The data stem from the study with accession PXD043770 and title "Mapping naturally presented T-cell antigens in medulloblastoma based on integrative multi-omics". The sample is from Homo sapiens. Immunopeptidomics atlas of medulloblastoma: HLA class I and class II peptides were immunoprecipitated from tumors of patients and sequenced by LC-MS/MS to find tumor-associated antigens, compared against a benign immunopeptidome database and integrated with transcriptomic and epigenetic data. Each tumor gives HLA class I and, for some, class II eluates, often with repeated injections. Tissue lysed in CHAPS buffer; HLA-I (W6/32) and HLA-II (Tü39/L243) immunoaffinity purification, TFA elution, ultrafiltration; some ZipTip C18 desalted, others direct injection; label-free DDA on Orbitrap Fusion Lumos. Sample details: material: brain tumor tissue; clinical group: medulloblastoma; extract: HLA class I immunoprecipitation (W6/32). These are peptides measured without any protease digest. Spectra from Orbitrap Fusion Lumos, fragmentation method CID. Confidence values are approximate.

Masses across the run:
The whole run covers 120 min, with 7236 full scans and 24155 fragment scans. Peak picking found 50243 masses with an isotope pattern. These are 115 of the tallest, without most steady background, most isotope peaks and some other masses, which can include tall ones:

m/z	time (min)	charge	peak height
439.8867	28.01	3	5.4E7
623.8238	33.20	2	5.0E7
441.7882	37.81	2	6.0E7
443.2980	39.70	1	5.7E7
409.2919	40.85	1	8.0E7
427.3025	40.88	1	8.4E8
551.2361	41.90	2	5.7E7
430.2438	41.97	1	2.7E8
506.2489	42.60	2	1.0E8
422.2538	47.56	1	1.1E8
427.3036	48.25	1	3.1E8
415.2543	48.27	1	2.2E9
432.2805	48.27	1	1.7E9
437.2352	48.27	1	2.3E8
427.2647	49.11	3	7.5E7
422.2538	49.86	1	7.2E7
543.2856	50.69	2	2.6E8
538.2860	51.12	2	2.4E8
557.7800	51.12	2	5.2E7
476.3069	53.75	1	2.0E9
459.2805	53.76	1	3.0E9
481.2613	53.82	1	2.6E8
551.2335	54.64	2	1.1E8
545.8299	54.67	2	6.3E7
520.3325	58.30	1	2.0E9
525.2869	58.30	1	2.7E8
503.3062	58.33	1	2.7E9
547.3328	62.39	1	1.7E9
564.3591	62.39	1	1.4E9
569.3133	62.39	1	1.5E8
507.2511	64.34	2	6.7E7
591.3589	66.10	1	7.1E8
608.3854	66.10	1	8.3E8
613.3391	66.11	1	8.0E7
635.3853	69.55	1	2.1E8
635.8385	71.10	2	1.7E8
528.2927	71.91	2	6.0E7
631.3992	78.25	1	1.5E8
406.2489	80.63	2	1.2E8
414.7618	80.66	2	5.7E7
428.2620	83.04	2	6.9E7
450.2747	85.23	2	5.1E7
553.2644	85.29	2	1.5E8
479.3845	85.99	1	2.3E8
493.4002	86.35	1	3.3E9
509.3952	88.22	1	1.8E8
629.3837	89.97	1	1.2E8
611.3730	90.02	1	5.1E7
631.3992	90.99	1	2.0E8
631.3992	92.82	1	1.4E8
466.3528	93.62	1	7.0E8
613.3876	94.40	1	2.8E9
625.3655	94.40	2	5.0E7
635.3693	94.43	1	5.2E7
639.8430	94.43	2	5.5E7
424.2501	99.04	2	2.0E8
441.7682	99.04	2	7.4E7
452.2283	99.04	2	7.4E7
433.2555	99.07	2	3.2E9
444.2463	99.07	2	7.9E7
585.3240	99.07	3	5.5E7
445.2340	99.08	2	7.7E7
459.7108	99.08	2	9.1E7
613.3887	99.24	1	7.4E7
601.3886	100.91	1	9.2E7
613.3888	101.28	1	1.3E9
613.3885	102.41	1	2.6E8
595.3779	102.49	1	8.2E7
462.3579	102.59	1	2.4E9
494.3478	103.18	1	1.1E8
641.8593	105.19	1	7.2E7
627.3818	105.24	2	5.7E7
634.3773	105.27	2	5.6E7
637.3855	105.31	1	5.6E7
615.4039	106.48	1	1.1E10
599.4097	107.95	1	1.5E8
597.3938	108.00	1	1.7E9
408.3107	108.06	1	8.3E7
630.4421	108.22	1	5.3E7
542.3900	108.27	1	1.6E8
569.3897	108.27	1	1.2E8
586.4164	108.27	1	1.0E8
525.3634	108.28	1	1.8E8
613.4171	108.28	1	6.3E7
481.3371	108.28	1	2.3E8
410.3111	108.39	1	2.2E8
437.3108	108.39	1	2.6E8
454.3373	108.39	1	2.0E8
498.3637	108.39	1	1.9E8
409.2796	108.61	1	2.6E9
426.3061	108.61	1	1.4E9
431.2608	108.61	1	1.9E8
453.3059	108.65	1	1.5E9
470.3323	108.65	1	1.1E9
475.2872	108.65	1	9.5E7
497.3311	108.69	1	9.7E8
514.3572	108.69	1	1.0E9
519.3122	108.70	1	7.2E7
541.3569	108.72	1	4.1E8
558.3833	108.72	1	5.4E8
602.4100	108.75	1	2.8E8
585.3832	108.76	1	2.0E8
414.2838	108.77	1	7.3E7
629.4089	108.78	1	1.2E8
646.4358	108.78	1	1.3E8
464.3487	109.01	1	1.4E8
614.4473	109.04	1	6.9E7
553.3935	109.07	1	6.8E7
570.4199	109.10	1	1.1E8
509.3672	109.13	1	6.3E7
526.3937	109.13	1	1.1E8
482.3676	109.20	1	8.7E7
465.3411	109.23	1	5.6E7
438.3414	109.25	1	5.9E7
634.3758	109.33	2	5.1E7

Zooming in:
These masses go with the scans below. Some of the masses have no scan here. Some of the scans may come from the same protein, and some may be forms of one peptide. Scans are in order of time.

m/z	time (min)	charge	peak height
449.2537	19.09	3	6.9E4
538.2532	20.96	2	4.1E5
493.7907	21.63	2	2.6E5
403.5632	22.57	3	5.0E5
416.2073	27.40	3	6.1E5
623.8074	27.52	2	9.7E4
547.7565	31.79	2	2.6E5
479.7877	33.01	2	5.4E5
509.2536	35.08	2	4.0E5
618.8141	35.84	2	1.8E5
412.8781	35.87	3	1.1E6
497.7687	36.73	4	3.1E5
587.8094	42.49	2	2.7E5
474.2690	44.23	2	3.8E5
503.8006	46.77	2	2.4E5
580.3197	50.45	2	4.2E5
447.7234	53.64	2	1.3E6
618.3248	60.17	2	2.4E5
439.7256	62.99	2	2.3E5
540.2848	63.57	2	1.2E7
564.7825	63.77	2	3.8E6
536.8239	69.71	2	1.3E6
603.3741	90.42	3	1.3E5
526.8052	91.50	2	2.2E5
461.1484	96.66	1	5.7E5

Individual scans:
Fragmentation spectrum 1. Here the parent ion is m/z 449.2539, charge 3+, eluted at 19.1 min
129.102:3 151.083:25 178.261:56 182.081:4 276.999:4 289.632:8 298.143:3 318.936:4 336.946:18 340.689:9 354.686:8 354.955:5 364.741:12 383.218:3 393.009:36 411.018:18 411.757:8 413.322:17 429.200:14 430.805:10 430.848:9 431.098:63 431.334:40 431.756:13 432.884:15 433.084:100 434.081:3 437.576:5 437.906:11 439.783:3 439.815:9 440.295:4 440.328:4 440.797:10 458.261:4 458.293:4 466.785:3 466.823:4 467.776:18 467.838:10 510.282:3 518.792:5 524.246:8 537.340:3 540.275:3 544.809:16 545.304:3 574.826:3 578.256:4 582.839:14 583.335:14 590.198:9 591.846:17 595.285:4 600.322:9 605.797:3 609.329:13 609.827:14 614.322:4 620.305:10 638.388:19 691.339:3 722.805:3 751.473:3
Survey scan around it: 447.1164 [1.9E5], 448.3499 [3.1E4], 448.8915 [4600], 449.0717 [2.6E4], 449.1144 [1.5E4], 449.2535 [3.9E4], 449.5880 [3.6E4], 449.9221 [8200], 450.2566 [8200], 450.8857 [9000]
Peak assignments:
* 182.081 = y1
* 537.340 = y4
* 638.388 = y5
* 751.473 = y6
* 411.757 = y7++
* 544.809 = y9++
* 609.329 = y10++
* 524.246 = b4
* 595.285 = b5
* 298.143 = b5++
* 354.686 = b6++
* 518.792 = b9++
* 582.839 = b10++
* 600.322 = y10-H2O++
* 578.256 = b5-NH3
* 289.632 = b5-NH3++
* 691.339 = b6-NH3
* 510.282 = b9-NH3++
* 609.827 = y10++ isotope
Possible identities:
1. KEHEAITKVKY (confidence 0.99)
Protein: Histone acetyltransferase KAT8 (KAT8, Q9H7Z6)

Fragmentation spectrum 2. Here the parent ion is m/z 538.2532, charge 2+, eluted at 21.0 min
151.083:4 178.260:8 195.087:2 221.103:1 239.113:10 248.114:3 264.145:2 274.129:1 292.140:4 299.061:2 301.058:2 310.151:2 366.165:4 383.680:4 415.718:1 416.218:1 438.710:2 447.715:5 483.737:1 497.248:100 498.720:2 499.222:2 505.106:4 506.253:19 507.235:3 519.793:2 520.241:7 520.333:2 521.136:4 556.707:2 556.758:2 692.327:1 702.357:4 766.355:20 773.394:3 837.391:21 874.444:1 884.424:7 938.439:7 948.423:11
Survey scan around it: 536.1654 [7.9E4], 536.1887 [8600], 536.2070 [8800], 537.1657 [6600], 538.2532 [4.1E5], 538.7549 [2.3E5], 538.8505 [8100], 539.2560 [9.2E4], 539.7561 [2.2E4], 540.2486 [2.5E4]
Peak assignments:
* 366.165 = y3
* 766.355 = y6
* 383.680 = y6++
* 837.391 = y7
* 938.439 = y8
* 239.113 = b2
* 310.151 = b3
* 447.715 = b8++
* 702.357 = y6-CH4SO
* 773.394 = y7-CH4SO
* 874.444 = y8-CH4SO
* 221.103 = b2-H2O
* 292.140 = b3-H2O
* 692.327 = b6-H2O
* 438.710 = b8-H2O++
* 506.253 = precursor-CH4SO++
Possible identities:
1. HTAPM(ox)RPSY (confidence 0.99)
Protein: Tensin-1 (TNS1, Q9HBL0)

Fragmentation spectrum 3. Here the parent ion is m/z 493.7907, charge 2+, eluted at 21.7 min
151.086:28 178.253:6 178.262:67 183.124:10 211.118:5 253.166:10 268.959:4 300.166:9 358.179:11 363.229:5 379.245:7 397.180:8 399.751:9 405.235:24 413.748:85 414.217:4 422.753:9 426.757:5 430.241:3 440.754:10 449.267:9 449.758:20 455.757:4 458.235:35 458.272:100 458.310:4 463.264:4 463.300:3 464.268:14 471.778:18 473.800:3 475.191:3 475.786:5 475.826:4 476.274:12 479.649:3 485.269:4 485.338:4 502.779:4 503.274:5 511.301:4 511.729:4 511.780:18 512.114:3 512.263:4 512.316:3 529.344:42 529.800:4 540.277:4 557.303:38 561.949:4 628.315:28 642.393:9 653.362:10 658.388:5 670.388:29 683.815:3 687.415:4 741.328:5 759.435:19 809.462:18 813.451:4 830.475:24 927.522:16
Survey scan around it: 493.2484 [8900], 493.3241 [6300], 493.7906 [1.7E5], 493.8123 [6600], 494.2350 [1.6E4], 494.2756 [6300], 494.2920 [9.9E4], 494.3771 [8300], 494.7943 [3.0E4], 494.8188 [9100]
Peak assignments:
* 529.344 = y5
* 658.388 = y6
* 759.435 = y7
* 830.475 = y8
* 458.235 = b4
* 557.303 = b5
* 670.388 = b6
* 413.748 = b7++
* 449.267 = b8++
* 300.166 = y3-NH3
* 512.316 = y5-NH3
* 813.451 = y8-NH3
* 211.118 = b2-NH3
* 540.277 = b5-NH3
* 653.362 = b6-NH3
* 809.462 = b7-NH3
* 405.235 = b7-NH3++
* 440.754 = b8-NH3++
* 430.241 = a4
* 642.393 = a6
Possible identities:
1. RATEVLRAA (confidence 0.99)
Protein: SH3 domain-binding protein 5 (SH3BP5, O60239)

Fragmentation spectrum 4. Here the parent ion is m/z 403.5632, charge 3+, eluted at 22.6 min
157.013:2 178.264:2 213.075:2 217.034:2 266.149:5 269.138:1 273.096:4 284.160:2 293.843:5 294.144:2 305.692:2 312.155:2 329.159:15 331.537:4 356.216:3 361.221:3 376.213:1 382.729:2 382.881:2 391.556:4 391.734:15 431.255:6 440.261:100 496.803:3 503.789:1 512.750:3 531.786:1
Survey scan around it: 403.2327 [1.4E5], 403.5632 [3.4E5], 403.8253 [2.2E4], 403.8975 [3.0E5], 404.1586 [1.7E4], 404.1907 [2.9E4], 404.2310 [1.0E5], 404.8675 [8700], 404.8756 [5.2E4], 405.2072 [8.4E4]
Peak assignments:
* 305.692 = y5++
* 356.216 = y6++
* 391.734 = y7++
* 440.261 = y8++
* 293.843 = y8+++
* 496.803 = y9++
* 331.537 = y9+++
* 531.786 = b10++
* 382.729 = y7-H2O++
* 431.255 = y8-H2O++
* 312.155 = b3-H2O
Possible identities:
1. ESLPATHIRGK (confidence 0.99)
Protein: Metastasis-associated protein MTA1 (MTA1, Q13330) (or a close relative)

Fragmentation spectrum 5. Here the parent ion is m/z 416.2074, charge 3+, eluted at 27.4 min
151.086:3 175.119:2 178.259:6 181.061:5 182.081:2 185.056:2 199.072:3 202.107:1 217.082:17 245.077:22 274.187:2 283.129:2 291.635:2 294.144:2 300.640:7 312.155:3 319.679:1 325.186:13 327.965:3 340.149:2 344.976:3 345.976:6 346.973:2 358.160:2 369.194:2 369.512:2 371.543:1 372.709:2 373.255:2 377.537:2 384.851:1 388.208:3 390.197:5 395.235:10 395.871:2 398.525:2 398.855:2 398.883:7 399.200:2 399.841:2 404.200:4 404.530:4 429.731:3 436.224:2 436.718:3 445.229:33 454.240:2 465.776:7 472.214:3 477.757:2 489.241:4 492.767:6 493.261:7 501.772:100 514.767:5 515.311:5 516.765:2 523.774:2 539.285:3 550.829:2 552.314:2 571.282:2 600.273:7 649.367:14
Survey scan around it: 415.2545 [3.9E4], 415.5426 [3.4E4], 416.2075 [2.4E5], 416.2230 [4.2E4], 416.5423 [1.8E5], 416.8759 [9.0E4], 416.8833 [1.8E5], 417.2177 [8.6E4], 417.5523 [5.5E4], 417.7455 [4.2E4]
Peak assignments:
* 182.081 = y1
* 283.129 = y2
* 539.285 = y4
* 319.679 = y5++
* 388.208 = y6++
* 445.229 = y7++
* 501.772 = y8++
* 245.077 = b2
* 358.160 = b3
* 436.224 = y7-H2O++
* 436.718 = y7-NH3++
* 492.767 = y8-H2O++
* 493.261 = y8-NH3++
* 340.149 = b3-H2O
* 217.082 = a2
Possible identities:
1. DEINHVQKTY (confidence 0.98)
Protein: Histone acetyltransferase KAT8 (KAT8, Q9H7Z6)
Probable second peptide in the scan: READQPLRTY (3+), giving b4 472.214, y4 552.314, b5 600.273, y5 649.367

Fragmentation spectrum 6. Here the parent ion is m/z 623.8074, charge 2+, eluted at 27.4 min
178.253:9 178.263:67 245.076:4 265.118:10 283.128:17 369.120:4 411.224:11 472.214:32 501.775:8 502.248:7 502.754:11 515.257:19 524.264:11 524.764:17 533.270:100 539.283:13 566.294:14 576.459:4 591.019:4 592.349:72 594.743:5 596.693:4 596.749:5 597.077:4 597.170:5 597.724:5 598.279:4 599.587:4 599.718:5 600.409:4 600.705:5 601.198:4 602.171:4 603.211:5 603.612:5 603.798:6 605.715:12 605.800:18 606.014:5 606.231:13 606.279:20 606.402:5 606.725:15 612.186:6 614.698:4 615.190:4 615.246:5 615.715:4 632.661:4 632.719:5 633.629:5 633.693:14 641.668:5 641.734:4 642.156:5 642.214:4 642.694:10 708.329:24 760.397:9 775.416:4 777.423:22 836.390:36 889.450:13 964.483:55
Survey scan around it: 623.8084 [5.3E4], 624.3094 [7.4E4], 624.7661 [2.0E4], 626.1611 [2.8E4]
Same neutral mass as scan 5, at another charge and at about the same time. Shared peaks include scan 5's b2, y2, y4 and y8++.
Peak assignments:
* 283.128 = y2
* 411.224 = y3
* 539.283 = y4
* 775.416 = y6
* 889.450 = y7
* 501.775 = y8++
* 566.294 = y9++
* 245.076 = b2
* 708.329 = b6
* 836.390 = b7
* 964.483 = b8
* 533.270 = b9++
* 265.118 = y2-H2O
* 524.264 = b9-H2O++
Possible identities:
1. DEINHVQKTY (confidence 0.99)
Protein: Histone acetyltransferase KAT8 (KAT8, Q9H7Z6)

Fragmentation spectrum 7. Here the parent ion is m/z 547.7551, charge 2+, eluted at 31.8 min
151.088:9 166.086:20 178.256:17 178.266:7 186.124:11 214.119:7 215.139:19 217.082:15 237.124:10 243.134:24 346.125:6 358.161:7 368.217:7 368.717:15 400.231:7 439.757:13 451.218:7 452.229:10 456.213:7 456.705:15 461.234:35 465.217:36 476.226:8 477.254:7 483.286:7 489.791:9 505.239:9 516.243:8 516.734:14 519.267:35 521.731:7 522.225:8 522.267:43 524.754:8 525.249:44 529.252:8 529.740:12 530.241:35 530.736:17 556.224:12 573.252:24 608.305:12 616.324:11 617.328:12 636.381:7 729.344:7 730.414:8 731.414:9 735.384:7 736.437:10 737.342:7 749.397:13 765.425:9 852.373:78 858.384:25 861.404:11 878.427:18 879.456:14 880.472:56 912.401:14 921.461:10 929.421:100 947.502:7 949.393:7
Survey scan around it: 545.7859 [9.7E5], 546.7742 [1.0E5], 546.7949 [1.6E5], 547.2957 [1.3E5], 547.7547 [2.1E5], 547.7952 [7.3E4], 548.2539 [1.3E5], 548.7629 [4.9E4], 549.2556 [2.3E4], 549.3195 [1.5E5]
Peak assignments:
* 166.086 = y1
* 237.124 = y2
* 608.305 = y5
* 737.342 = y6
* 852.373 = y7
* 243.134 = b2
* 358.161 = b3
* 729.344 = b6
* 858.384 = b7
* 929.421 = b8
* 465.217 = b8++
* 912.401 = b8-NH3
* 456.213 = b8-H2O++
* 456.705 = b8-NH3++
* 215.139 = a2
Possible identities:
1. LEDENKEAF (confidence 0.99)
Protein: Nestin (NES, P48681)

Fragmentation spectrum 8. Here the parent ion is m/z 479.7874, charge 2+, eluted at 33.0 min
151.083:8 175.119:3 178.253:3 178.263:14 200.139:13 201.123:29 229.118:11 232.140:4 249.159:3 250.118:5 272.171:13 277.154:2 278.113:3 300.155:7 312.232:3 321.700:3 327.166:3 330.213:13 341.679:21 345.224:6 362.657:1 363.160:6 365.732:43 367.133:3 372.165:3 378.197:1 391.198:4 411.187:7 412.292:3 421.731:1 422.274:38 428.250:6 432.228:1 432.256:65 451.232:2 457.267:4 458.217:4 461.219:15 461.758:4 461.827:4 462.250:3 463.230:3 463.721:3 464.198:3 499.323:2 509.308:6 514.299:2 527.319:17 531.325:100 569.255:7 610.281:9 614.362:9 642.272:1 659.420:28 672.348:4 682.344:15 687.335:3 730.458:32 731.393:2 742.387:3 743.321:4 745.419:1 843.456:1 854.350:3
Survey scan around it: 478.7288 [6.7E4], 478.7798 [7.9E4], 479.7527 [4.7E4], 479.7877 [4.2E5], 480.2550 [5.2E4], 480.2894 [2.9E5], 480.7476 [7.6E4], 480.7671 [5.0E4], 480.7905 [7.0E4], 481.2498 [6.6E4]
Peak assignments:
* 175.119 = y1
* 232.140 = y2
* 345.224 = y3
* 432.256 = y4
* 531.325 = y5
* 659.420 = y6
* 330.213 = y6++
* 730.458 = y7
* 365.732 = y7++
* 422.274 = y8++
* 229.118 = b2
* 300.155 = b3
* 428.250 = b4
* 527.319 = b5
* 514.299 = y5-NH3
* 321.700 = y6-NH3++
* 509.308 = b5-H2O
* 201.123 = a2
* 499.323 = a5
* 200.139 = int(AK)
* 412.292 = int(IAKV)
Possible identities:
1. DIAKVSIGR (confidence 0.99)
Protein: Phospholipid phosphatase 3 (PLPP3, O14495)

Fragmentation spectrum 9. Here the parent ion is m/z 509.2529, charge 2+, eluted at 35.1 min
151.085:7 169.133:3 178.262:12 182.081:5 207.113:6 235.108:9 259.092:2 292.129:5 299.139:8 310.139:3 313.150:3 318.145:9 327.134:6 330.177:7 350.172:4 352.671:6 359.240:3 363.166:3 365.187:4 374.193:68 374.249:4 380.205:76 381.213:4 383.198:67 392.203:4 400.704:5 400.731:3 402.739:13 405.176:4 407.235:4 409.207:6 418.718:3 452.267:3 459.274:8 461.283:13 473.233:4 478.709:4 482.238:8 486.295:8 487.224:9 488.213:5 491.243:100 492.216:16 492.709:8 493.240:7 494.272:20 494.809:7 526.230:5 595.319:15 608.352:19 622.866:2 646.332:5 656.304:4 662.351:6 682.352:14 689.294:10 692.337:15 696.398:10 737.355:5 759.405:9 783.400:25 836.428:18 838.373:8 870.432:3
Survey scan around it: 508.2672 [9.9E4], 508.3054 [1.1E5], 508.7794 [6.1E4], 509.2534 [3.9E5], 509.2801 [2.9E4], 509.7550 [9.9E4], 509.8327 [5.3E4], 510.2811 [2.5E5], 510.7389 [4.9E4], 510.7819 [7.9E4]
Peak assignments:
* 182.081 = y1
* 494.272 = y4
* 595.319 = y5
* 682.352 = y6
* 783.400 = y7
* 392.203 = y7++
* 870.432 = y8
* 235.108 = b2
* 737.355 = b7
* 836.428 = b8
* 418.718 = b8++
* 383.198 = y7-H2O++
* 318.145 = b3-H2O
* 405.176 = b4-H2O
* 207.113 = a2
Possible identities:
1. FSTSTGRVY (confidence 0.99)
Protein: Serine/threonine-protein kinase NLK (NLK, Q9UBE8)

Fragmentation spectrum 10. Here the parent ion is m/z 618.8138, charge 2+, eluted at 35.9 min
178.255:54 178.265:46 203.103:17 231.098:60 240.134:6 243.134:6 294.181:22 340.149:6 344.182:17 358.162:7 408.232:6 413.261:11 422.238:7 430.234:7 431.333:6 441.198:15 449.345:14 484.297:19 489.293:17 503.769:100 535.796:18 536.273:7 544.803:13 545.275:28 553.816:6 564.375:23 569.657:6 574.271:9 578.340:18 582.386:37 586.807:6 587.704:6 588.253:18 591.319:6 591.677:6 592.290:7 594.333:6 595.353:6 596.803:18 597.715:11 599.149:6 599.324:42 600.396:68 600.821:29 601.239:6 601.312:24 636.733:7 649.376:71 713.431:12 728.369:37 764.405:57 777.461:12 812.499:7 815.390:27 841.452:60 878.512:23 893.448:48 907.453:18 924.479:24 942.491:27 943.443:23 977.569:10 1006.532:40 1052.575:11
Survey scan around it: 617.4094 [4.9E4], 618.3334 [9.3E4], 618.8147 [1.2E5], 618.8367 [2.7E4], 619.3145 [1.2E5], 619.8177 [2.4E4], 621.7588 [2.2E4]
Peak assignments:
* 294.181 = y2
* 422.238 = y3
* 578.340 = y4
* 649.376 = y5
* 764.405 = y6
* 893.448 = y7
* 1006.532 = y8
* 503.769 = y8++
* 231.098 = b2
* 344.182 = b3
* 588.253 = b5
* 815.390 = b7
* 943.443 = b8
* 536.273 = b9++
* 203.103 = a2
* 340.149 = int(LED-H2O)
* 358.162 = int(LED)
* 413.261 = int(RQK)
* 484.297 = int(ARQK)
Possible identities:
1. TELEDARQKF (confidence 0.99)
Protein: SH3 domain-binding protein 5 (SH3BP5, O60239)

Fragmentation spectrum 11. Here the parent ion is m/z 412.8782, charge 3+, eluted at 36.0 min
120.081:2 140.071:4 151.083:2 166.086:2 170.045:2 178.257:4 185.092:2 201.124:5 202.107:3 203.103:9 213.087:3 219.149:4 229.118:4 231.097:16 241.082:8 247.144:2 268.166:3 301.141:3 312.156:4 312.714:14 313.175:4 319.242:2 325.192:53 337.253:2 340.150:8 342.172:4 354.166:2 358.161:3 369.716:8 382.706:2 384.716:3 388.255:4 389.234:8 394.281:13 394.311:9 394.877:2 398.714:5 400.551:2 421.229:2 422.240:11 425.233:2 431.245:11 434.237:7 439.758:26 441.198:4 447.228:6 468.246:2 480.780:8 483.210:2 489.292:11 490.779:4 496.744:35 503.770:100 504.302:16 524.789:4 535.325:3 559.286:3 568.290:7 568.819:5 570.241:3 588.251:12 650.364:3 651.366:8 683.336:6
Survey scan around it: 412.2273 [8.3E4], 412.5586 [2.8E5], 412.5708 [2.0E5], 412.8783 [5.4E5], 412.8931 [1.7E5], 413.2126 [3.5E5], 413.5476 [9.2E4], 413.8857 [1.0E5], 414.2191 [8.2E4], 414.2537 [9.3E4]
Same neutral mass as scan 10, at another charge and at about the same time. Shared peaks include that scan's b2, b5, y3 and y8++.
Peak assignments:
* 166.086 = y1
* 422.240 = y3
* 325.192 = y5++
* 382.706 = y6++
* 447.228 = y7++
* 503.770 = y8++
* 568.290 = y9++
* 231.097 = b2
* 588.251 = b5
* 559.286 = y9-H2O++
* 213.087 = b2-H2O
* 570.241 = b5-H2O
* 203.103 = a2
* 340.150 = int(LED-H2O)
* 358.161 = int(LED)
* 120.081 = F immonium
Possible identities:
1. TELEDARQKF (confidence 0.99)
Protein: SH3 domain-binding protein 5 (SH3BP5, O60239)

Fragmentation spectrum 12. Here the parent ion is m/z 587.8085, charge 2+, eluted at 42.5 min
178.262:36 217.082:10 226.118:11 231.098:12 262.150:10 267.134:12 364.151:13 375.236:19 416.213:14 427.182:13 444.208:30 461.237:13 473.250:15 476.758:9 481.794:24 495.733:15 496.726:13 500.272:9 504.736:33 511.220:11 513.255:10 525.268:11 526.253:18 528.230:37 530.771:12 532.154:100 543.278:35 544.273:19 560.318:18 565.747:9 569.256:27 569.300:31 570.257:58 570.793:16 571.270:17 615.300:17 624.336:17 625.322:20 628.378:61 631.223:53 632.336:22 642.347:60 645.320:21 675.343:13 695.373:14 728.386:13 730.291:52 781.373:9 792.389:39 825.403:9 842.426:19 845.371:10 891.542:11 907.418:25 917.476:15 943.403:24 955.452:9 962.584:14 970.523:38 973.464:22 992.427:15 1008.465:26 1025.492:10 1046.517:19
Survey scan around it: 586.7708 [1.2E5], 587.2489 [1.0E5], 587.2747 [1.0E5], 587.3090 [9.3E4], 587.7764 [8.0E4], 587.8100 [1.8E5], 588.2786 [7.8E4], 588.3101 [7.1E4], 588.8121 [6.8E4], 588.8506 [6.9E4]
Peak assignments:
* 560.318 = y4
* 675.343 = y5
* 917.476 = y7
* 1046.517 = y8
* 500.272 = b4
* 615.300 = b5
* 728.386 = b6
* 842.426 = b7
* 970.523 = b8
* 825.403 = b7-NH3
* 476.758 = b8-H2O++
Possible identities:
1. KELEDLNKW (confidence 0.90)
Protein: 3',5'-cyclic-AMP phosphodiesterase 4B (PDE4B, Q07343)

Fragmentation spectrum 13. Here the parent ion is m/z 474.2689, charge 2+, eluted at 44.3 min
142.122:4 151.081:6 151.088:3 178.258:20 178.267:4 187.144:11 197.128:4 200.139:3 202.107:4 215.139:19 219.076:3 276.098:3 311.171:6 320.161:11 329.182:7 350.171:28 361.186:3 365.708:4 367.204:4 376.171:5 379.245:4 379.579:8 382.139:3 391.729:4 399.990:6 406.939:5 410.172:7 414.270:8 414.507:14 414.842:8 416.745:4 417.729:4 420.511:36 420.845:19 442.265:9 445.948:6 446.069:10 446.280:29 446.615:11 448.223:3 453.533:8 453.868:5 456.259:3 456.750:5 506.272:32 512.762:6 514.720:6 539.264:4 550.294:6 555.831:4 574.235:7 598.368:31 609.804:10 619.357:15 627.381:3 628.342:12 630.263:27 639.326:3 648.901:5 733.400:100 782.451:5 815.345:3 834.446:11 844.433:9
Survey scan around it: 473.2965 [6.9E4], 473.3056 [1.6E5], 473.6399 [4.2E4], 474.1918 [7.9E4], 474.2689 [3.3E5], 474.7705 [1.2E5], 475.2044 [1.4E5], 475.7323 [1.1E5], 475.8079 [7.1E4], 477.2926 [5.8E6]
Peak assignments:
* 350.171 = y3
* 506.272 = y4
* 619.357 = y5
* 733.400 = y6
* 367.204 = y6++
* 834.446 = y7
* 417.729 = y7++
* 215.139 = b2
* 329.182 = b3
* 442.265 = b4
* 598.368 = b5
* 782.451 = b7
* 391.729 = b7++
* 197.128 = b2-H2O
* 311.171 = b3-H2O
* 187.144 = a2
* 414.270 = a4
Possible identities:
1. ITNIRPSF (confidence 0.99)
Protein: Synaptotagmin-11 (SYT11, Q9BT88)

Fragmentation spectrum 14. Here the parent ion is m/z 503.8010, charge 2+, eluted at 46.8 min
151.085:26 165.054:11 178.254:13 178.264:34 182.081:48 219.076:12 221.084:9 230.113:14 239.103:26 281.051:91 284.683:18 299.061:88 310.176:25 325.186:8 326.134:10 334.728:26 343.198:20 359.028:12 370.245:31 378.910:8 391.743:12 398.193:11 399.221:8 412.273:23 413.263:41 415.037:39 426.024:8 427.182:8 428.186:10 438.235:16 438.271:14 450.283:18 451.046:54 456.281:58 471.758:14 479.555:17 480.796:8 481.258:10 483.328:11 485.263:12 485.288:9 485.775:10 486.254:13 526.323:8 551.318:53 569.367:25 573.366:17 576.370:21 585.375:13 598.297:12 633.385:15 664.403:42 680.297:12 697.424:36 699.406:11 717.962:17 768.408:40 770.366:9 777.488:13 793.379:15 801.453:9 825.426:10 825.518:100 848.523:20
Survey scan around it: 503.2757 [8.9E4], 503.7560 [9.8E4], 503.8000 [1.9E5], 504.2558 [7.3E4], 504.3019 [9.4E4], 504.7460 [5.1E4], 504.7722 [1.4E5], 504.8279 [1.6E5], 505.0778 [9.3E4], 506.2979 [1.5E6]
Peak assignments:
* 182.081 = y1
* 310.176 = y2
* 438.235 = y3
* 551.318 = y4
* 664.403 = y5
* 777.488 = y6
* 848.523 = y7
* 230.113 = b3
* 343.198 = b4
* 456.281 = b5
* 569.367 = b6
* 697.424 = b7
* 825.518 = b8
* 413.263 = b8++
* 325.186 = b4-H2O
* 438.271 = b5-H2O
* 370.245 = int(IQK)
* 483.328 = int(IIQK)
Possible identities:
1. SAALIIQKY (confidence 0.99)
Protein: Abnormal spindle-like microcephaly-associated protein (ASPM, Q8IZT6)

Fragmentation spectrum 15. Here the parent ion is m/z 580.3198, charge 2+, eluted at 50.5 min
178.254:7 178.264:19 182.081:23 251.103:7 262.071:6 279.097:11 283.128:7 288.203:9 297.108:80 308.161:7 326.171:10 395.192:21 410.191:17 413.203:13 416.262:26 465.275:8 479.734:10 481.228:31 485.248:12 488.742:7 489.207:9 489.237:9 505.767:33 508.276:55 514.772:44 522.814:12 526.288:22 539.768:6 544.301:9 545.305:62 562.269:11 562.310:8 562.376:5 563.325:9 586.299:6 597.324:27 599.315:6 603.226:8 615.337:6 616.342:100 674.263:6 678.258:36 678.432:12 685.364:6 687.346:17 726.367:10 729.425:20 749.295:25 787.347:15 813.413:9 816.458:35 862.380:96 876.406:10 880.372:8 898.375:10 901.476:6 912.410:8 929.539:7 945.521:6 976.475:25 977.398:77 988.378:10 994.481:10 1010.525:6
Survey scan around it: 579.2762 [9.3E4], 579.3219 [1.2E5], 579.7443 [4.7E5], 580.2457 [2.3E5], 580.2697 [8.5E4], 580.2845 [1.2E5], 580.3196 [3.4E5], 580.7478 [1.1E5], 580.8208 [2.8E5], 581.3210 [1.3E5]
Peak assignments:
* 288.203 = y2
* 416.262 = y3
* 545.305 = y4
* 616.342 = y5
* 729.425 = y6
* 816.458 = y7
* 929.539 = y8
* 465.275 = y8++
* 544.301 = b5
* 615.337 = b6
* 514.772 = b9++
* 599.315 = y5-NH3
* 326.171 = b3-H2O
* 413.203 = b4-H2O
* 526.288 = b5-H2O
* 597.324 = b6-H2O
* 726.367 = b7-H2O
* 1010.525 = b9-H2O
* 505.767 = b9-H2O++
* 485.248 = int(AEQR)
Possible identities:
1. ETISLAEQRL (confidence 0.99)
Protein: SH3 domain-binding protein 5 (SH3BP5, O60239)

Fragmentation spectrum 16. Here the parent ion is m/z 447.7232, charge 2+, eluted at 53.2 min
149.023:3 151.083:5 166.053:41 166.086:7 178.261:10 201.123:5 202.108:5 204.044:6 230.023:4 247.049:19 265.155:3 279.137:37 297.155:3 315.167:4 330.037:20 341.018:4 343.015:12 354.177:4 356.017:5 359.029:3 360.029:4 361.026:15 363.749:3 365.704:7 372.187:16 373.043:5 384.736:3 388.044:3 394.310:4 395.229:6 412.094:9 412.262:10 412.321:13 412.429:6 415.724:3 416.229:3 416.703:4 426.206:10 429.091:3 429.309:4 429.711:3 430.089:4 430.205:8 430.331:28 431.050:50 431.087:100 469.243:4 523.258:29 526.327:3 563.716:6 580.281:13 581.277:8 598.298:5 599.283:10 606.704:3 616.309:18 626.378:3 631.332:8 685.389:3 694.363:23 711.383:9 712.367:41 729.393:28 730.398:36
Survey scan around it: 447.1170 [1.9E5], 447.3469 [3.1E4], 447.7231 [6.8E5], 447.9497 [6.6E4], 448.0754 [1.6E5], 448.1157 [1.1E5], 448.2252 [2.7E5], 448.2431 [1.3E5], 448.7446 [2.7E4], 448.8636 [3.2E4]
Peak assignments:
* 166.053 = y1
* 279.137 = y2
* 426.206 = y3
* 523.258 = y4
* 580.281 = y5
* 201.123 = b2
* 315.167 = b3
* 372.187 = b4
* 469.243 = b5
* 616.309 = b6
* 729.393 = b7
* 297.155 = b3-H2O
* 354.177 = b4-H2O
* 598.298 = b6-H2O
* 599.283 = b6-NH3
* 711.383 = b7-H2O
* 712.367 = b7-NH3
* 415.724 = precursor-CH4SO++
* 416.229 = precursor-CH4SO++ isotope
Possible identities:
1. VTNGPFIM(ox) (confidence 0.99)
Protein: Polypyrimidine tract-binding protein 1 (PTBP1, P26599)

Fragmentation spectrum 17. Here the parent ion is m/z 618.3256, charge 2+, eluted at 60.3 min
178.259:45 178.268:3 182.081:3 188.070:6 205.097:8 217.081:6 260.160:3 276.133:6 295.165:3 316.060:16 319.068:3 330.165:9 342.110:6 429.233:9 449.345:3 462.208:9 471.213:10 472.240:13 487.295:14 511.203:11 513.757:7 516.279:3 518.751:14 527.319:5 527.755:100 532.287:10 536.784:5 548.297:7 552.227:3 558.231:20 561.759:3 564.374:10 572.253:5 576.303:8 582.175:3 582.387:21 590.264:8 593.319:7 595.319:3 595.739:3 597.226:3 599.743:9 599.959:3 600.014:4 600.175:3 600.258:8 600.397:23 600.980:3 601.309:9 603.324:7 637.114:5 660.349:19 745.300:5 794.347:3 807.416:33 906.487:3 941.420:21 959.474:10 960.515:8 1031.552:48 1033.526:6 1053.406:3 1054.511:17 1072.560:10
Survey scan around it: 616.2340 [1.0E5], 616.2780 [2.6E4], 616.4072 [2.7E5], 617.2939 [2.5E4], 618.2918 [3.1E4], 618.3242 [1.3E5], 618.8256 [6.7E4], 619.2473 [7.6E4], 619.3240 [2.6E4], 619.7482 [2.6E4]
Peak assignments:
* 205.097 = y1
* 276.133 = y2
* 532.287 = y4
* 603.324 = y5
* 660.349 = y6
* 807.416 = y7
* 906.487 = y8
* 217.081 = b2
* 330.165 = b3
* 429.233 = b4
* 576.303 = b5
* 960.515 = b9
* 1031.552 = b10
* 516.279 = b10++
Possible identities:
1. SELVFGAKQAW (confidence 0.99)
Protein: Nitric oxide synthase 3 (NOS3, P29474)

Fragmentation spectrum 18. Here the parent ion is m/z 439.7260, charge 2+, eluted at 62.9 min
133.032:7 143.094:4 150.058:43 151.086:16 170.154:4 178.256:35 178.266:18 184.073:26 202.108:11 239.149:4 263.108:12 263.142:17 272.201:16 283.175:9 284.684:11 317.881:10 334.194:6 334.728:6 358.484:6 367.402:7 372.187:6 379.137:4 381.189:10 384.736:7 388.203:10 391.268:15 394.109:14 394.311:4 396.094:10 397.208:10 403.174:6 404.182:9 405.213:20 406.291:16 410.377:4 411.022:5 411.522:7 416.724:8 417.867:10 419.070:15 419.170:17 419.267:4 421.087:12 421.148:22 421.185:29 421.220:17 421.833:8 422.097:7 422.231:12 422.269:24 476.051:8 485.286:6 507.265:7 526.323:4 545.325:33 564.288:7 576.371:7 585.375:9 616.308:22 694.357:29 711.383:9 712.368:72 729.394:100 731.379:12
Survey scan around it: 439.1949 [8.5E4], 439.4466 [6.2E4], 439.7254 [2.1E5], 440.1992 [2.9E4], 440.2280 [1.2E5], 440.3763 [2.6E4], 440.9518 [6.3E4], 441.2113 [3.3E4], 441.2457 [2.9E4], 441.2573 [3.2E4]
Compared with scan 16, the neutral mass is about 15.99 Da lighter. Recurring here: that scan's b4, b6 and b7. Moved by the same mass: scan 16's y1 to 150.058, y2 to 263.142, y4 to 507.265, y5 to 564.288.
Peak assignments:
* 150.058 = y1
* 263.142 = y2
* 507.265 = y4
* 564.288 = y5
* 372.187 = b4
* 616.308 = b6
* 729.394 = b7
* 711.383 = b7-H2O
* 712.368 = b7-NH3
Possible identities:
1. VTNGPFIM (confidence 0.95)
Protein: Polypyrimidine tract-binding protein 1 (PTBP1, P26599)

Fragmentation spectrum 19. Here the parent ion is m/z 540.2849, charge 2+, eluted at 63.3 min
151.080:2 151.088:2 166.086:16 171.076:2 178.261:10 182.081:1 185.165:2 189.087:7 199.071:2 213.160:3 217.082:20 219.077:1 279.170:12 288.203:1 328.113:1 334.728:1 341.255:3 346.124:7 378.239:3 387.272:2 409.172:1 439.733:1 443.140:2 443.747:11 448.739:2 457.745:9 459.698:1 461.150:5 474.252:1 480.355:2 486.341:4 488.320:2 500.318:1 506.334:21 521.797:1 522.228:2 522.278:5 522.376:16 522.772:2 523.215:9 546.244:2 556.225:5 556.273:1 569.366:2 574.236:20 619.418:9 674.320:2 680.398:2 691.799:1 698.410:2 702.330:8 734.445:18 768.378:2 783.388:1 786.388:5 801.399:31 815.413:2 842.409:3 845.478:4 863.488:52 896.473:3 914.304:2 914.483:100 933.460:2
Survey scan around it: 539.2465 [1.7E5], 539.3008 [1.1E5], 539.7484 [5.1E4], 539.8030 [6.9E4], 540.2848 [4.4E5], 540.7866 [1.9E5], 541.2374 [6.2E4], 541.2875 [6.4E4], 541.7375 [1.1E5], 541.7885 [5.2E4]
Peak assignments:
* 166.086 = y1
* 279.170 = y2
* 378.239 = y3
* 506.334 = y4
* 619.418 = y5
* 734.445 = y6
* 863.488 = y7
* 217.082 = b2
* 346.124 = b3
* 461.150 = b4
* 574.236 = b5
* 702.330 = b6
* 801.399 = b7
* 914.483 = b8
* 457.745 = b8++
* 488.320 = y4-H2O
* 845.478 = y7-H2O
* 199.071 = b2-H2O
* 328.113 = b3-H2O
* 443.140 = b4-H2O
* 556.225 = b5-H2O
* 783.388 = b7-H2O
* 896.473 = b8-H2O
* 448.739 = b8-H2O++
* 189.087 = a2
* 546.244 = a5
* 185.165 = int(VL-CO)
* 213.160 = int(VL)
* 341.255 = int(LKV)
Possible identities:
1. SEEDLKVLF (confidence 0.99)
Protein: Polypyrimidine tract-binding protein 1 (PTBP1, P26599)

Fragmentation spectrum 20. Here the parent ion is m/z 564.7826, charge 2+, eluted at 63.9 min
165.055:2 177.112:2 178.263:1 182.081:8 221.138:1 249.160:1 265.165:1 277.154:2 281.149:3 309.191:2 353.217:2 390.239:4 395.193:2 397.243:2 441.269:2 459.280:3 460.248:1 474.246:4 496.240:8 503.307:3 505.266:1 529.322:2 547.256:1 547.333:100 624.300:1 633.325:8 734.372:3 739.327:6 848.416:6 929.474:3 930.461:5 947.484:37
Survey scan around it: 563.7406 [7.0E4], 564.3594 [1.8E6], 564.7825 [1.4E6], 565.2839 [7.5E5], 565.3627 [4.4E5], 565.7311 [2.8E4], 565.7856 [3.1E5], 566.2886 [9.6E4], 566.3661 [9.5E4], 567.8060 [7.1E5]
Peak assignments:
* 182.081 = y1
* 281.149 = y2
* 395.193 = y3
* 496.240 = y4
* 624.300 = y5
* 739.327 = y6
* 277.154 = b2
* 390.239 = b3
* 505.266 = b4
* 633.325 = b5
* 734.372 = b6
* 848.416 = b7
* 947.484 = b8
* 929.474 = b8-H2O
* 930.461 = b8-NH3
* 249.160 = a2
Possible identities:
1. YILDQTNVY (confidence 0.99)
Protein: Heterogeneous nuclear ribonucleoprotein U-like protein 1 (HNRNPUL1, Q9BUJ2)

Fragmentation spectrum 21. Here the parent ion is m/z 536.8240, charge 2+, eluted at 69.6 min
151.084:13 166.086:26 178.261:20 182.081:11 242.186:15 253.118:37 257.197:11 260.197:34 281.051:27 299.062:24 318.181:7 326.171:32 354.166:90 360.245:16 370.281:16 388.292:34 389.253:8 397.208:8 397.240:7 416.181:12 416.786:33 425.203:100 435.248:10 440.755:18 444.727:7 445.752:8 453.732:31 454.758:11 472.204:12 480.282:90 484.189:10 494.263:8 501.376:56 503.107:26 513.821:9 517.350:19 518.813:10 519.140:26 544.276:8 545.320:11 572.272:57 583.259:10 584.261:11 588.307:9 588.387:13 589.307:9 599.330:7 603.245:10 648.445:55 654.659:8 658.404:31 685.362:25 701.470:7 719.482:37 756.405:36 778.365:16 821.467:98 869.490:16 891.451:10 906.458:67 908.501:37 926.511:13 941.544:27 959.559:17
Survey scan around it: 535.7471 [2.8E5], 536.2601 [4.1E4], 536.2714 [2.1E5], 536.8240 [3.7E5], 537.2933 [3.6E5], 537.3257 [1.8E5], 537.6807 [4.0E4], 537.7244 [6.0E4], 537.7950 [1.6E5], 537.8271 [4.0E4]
Peak assignments:
* 260.197 = y2
* 388.292 = y3
* 501.376 = y4
* 648.445 = y5
* 719.482 = y6
* 360.245 = y6++
* 354.166 = b3
* 425.203 = b4
* 572.272 = b5
* 685.362 = b6
* 941.544 = b8
* 242.186 = y2-H2O
* 370.281 = y3-H2O
* 326.171 = a3
* 397.208 = a4
* 544.276 = a5
* 389.253 = int(FLK)
* 517.350 = int(FLKK)
Possible identities:
1. (pyro)-QLEAFLKKL (confidence 0.98)
Protein: Thioredoxin, mitochondrial (TXN2, Q99757)

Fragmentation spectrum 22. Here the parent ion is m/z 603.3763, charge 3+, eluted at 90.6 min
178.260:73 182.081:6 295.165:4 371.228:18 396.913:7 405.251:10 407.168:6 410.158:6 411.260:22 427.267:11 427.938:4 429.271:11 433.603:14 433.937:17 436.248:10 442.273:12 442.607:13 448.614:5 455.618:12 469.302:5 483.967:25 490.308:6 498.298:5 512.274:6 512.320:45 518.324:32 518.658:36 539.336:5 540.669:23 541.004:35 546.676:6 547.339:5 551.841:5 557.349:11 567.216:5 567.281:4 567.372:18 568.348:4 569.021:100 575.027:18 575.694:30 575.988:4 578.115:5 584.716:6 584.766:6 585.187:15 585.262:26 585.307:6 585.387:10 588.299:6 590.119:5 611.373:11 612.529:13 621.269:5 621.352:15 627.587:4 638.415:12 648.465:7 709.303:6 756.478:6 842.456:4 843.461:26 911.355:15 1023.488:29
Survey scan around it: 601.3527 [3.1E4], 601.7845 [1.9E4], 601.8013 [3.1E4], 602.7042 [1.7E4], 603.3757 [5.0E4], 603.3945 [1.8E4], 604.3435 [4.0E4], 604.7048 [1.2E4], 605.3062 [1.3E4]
Peak assignments: -
Possible identities: unidentified

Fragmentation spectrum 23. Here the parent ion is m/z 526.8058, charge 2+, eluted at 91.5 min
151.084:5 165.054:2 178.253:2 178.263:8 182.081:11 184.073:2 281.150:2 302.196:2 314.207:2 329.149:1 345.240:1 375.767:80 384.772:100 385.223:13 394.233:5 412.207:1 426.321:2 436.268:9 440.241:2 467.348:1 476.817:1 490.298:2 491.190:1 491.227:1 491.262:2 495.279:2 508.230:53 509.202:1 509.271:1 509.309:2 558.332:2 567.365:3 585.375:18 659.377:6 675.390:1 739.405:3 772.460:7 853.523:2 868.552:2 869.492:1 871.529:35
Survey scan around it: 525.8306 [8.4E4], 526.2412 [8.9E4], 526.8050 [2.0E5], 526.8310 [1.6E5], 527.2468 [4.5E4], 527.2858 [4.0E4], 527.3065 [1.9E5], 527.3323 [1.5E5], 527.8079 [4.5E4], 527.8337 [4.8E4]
Peak assignments:
* 182.081 = y1
* 281.150 = y2
* 394.233 = y3
* 495.279 = y4
* 739.405 = y6
* 314.207 = b3
* 558.332 = b5
* 659.377 = b6
* 772.460 = b7
* 871.529 = b8
* 853.523 = b8-H2O
Possible identities:
1. IISPFTLVY (confidence 0.99)
Protein: Lysosomal cobalamin transporter ABCD4 (ABCD4, O14678)

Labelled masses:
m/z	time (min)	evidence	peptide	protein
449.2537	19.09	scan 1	KEHEAITKVKY	KAT8
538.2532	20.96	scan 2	HTAPM(ox)RPSY	TNS1
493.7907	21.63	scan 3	RATEVLRAA	SH3BP5
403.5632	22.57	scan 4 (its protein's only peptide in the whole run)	ESLPATHIRGK	MTA1 (or a close relative) (rests on one peptide)
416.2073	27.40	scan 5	DEINHVQKTY	KAT8
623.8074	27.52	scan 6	DEINHVQKTY	KAT8
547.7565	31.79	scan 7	LEDENKEAF	NES
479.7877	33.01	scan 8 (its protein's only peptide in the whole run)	DIAKVSIGR	PLPP3 (rests on one peptide)
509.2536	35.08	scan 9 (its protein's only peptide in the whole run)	FSTSTGRVY	NLK (rests on one peptide)
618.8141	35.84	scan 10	TELEDARQKF	SH3BP5
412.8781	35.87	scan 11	TELEDARQKF	SH3BP5
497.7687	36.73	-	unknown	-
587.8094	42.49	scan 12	KELEDLNKW	PDE4B
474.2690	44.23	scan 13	ITNIRPSF	SYT11
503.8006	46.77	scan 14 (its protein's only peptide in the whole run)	SAALIIQKY	ASPM (rests on one peptide)
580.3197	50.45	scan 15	ETISLAEQRL	SH3BP5
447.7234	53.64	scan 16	VTNGPFIM(ox)	PTBP1
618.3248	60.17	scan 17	SELVFGAKQAW	NOS3
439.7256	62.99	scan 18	VTNGPFIM	PTBP1
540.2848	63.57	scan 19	SEEDLKVLF	PTBP1
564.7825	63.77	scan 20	YILDQTNVY	HNRNPUL1
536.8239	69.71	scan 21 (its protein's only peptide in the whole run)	(pyro)-QLEAFLKKL	TXN2 (rests on one peptide)
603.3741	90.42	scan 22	unknown	-
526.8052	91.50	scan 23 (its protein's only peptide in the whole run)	IISPFTLVY	ABCD4 (rests on one peptide)
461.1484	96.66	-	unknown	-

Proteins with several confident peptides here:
- Scans 1, 5 and 6: 2 peptides of Histone acetyltransferase KAT8 (KAT8, Q9H7Z6). These scans cover residues 147-156 and 168-178 of its 458 residues.
- Scans 3, 10, 11 and 15: 3 peptides of SH3 domain-binding protein 5 (SH3BP5, O60239). These scans cover residues 64-73, 124-132 and 134-143 of its 455 residues.
- Scans 16, 18 and 19: 2 peptides of Polypyrimidine tract-binding protein 1 (PTBP1, P26599). These scans cover residues 24-31 and 492-500 of its 557 residues.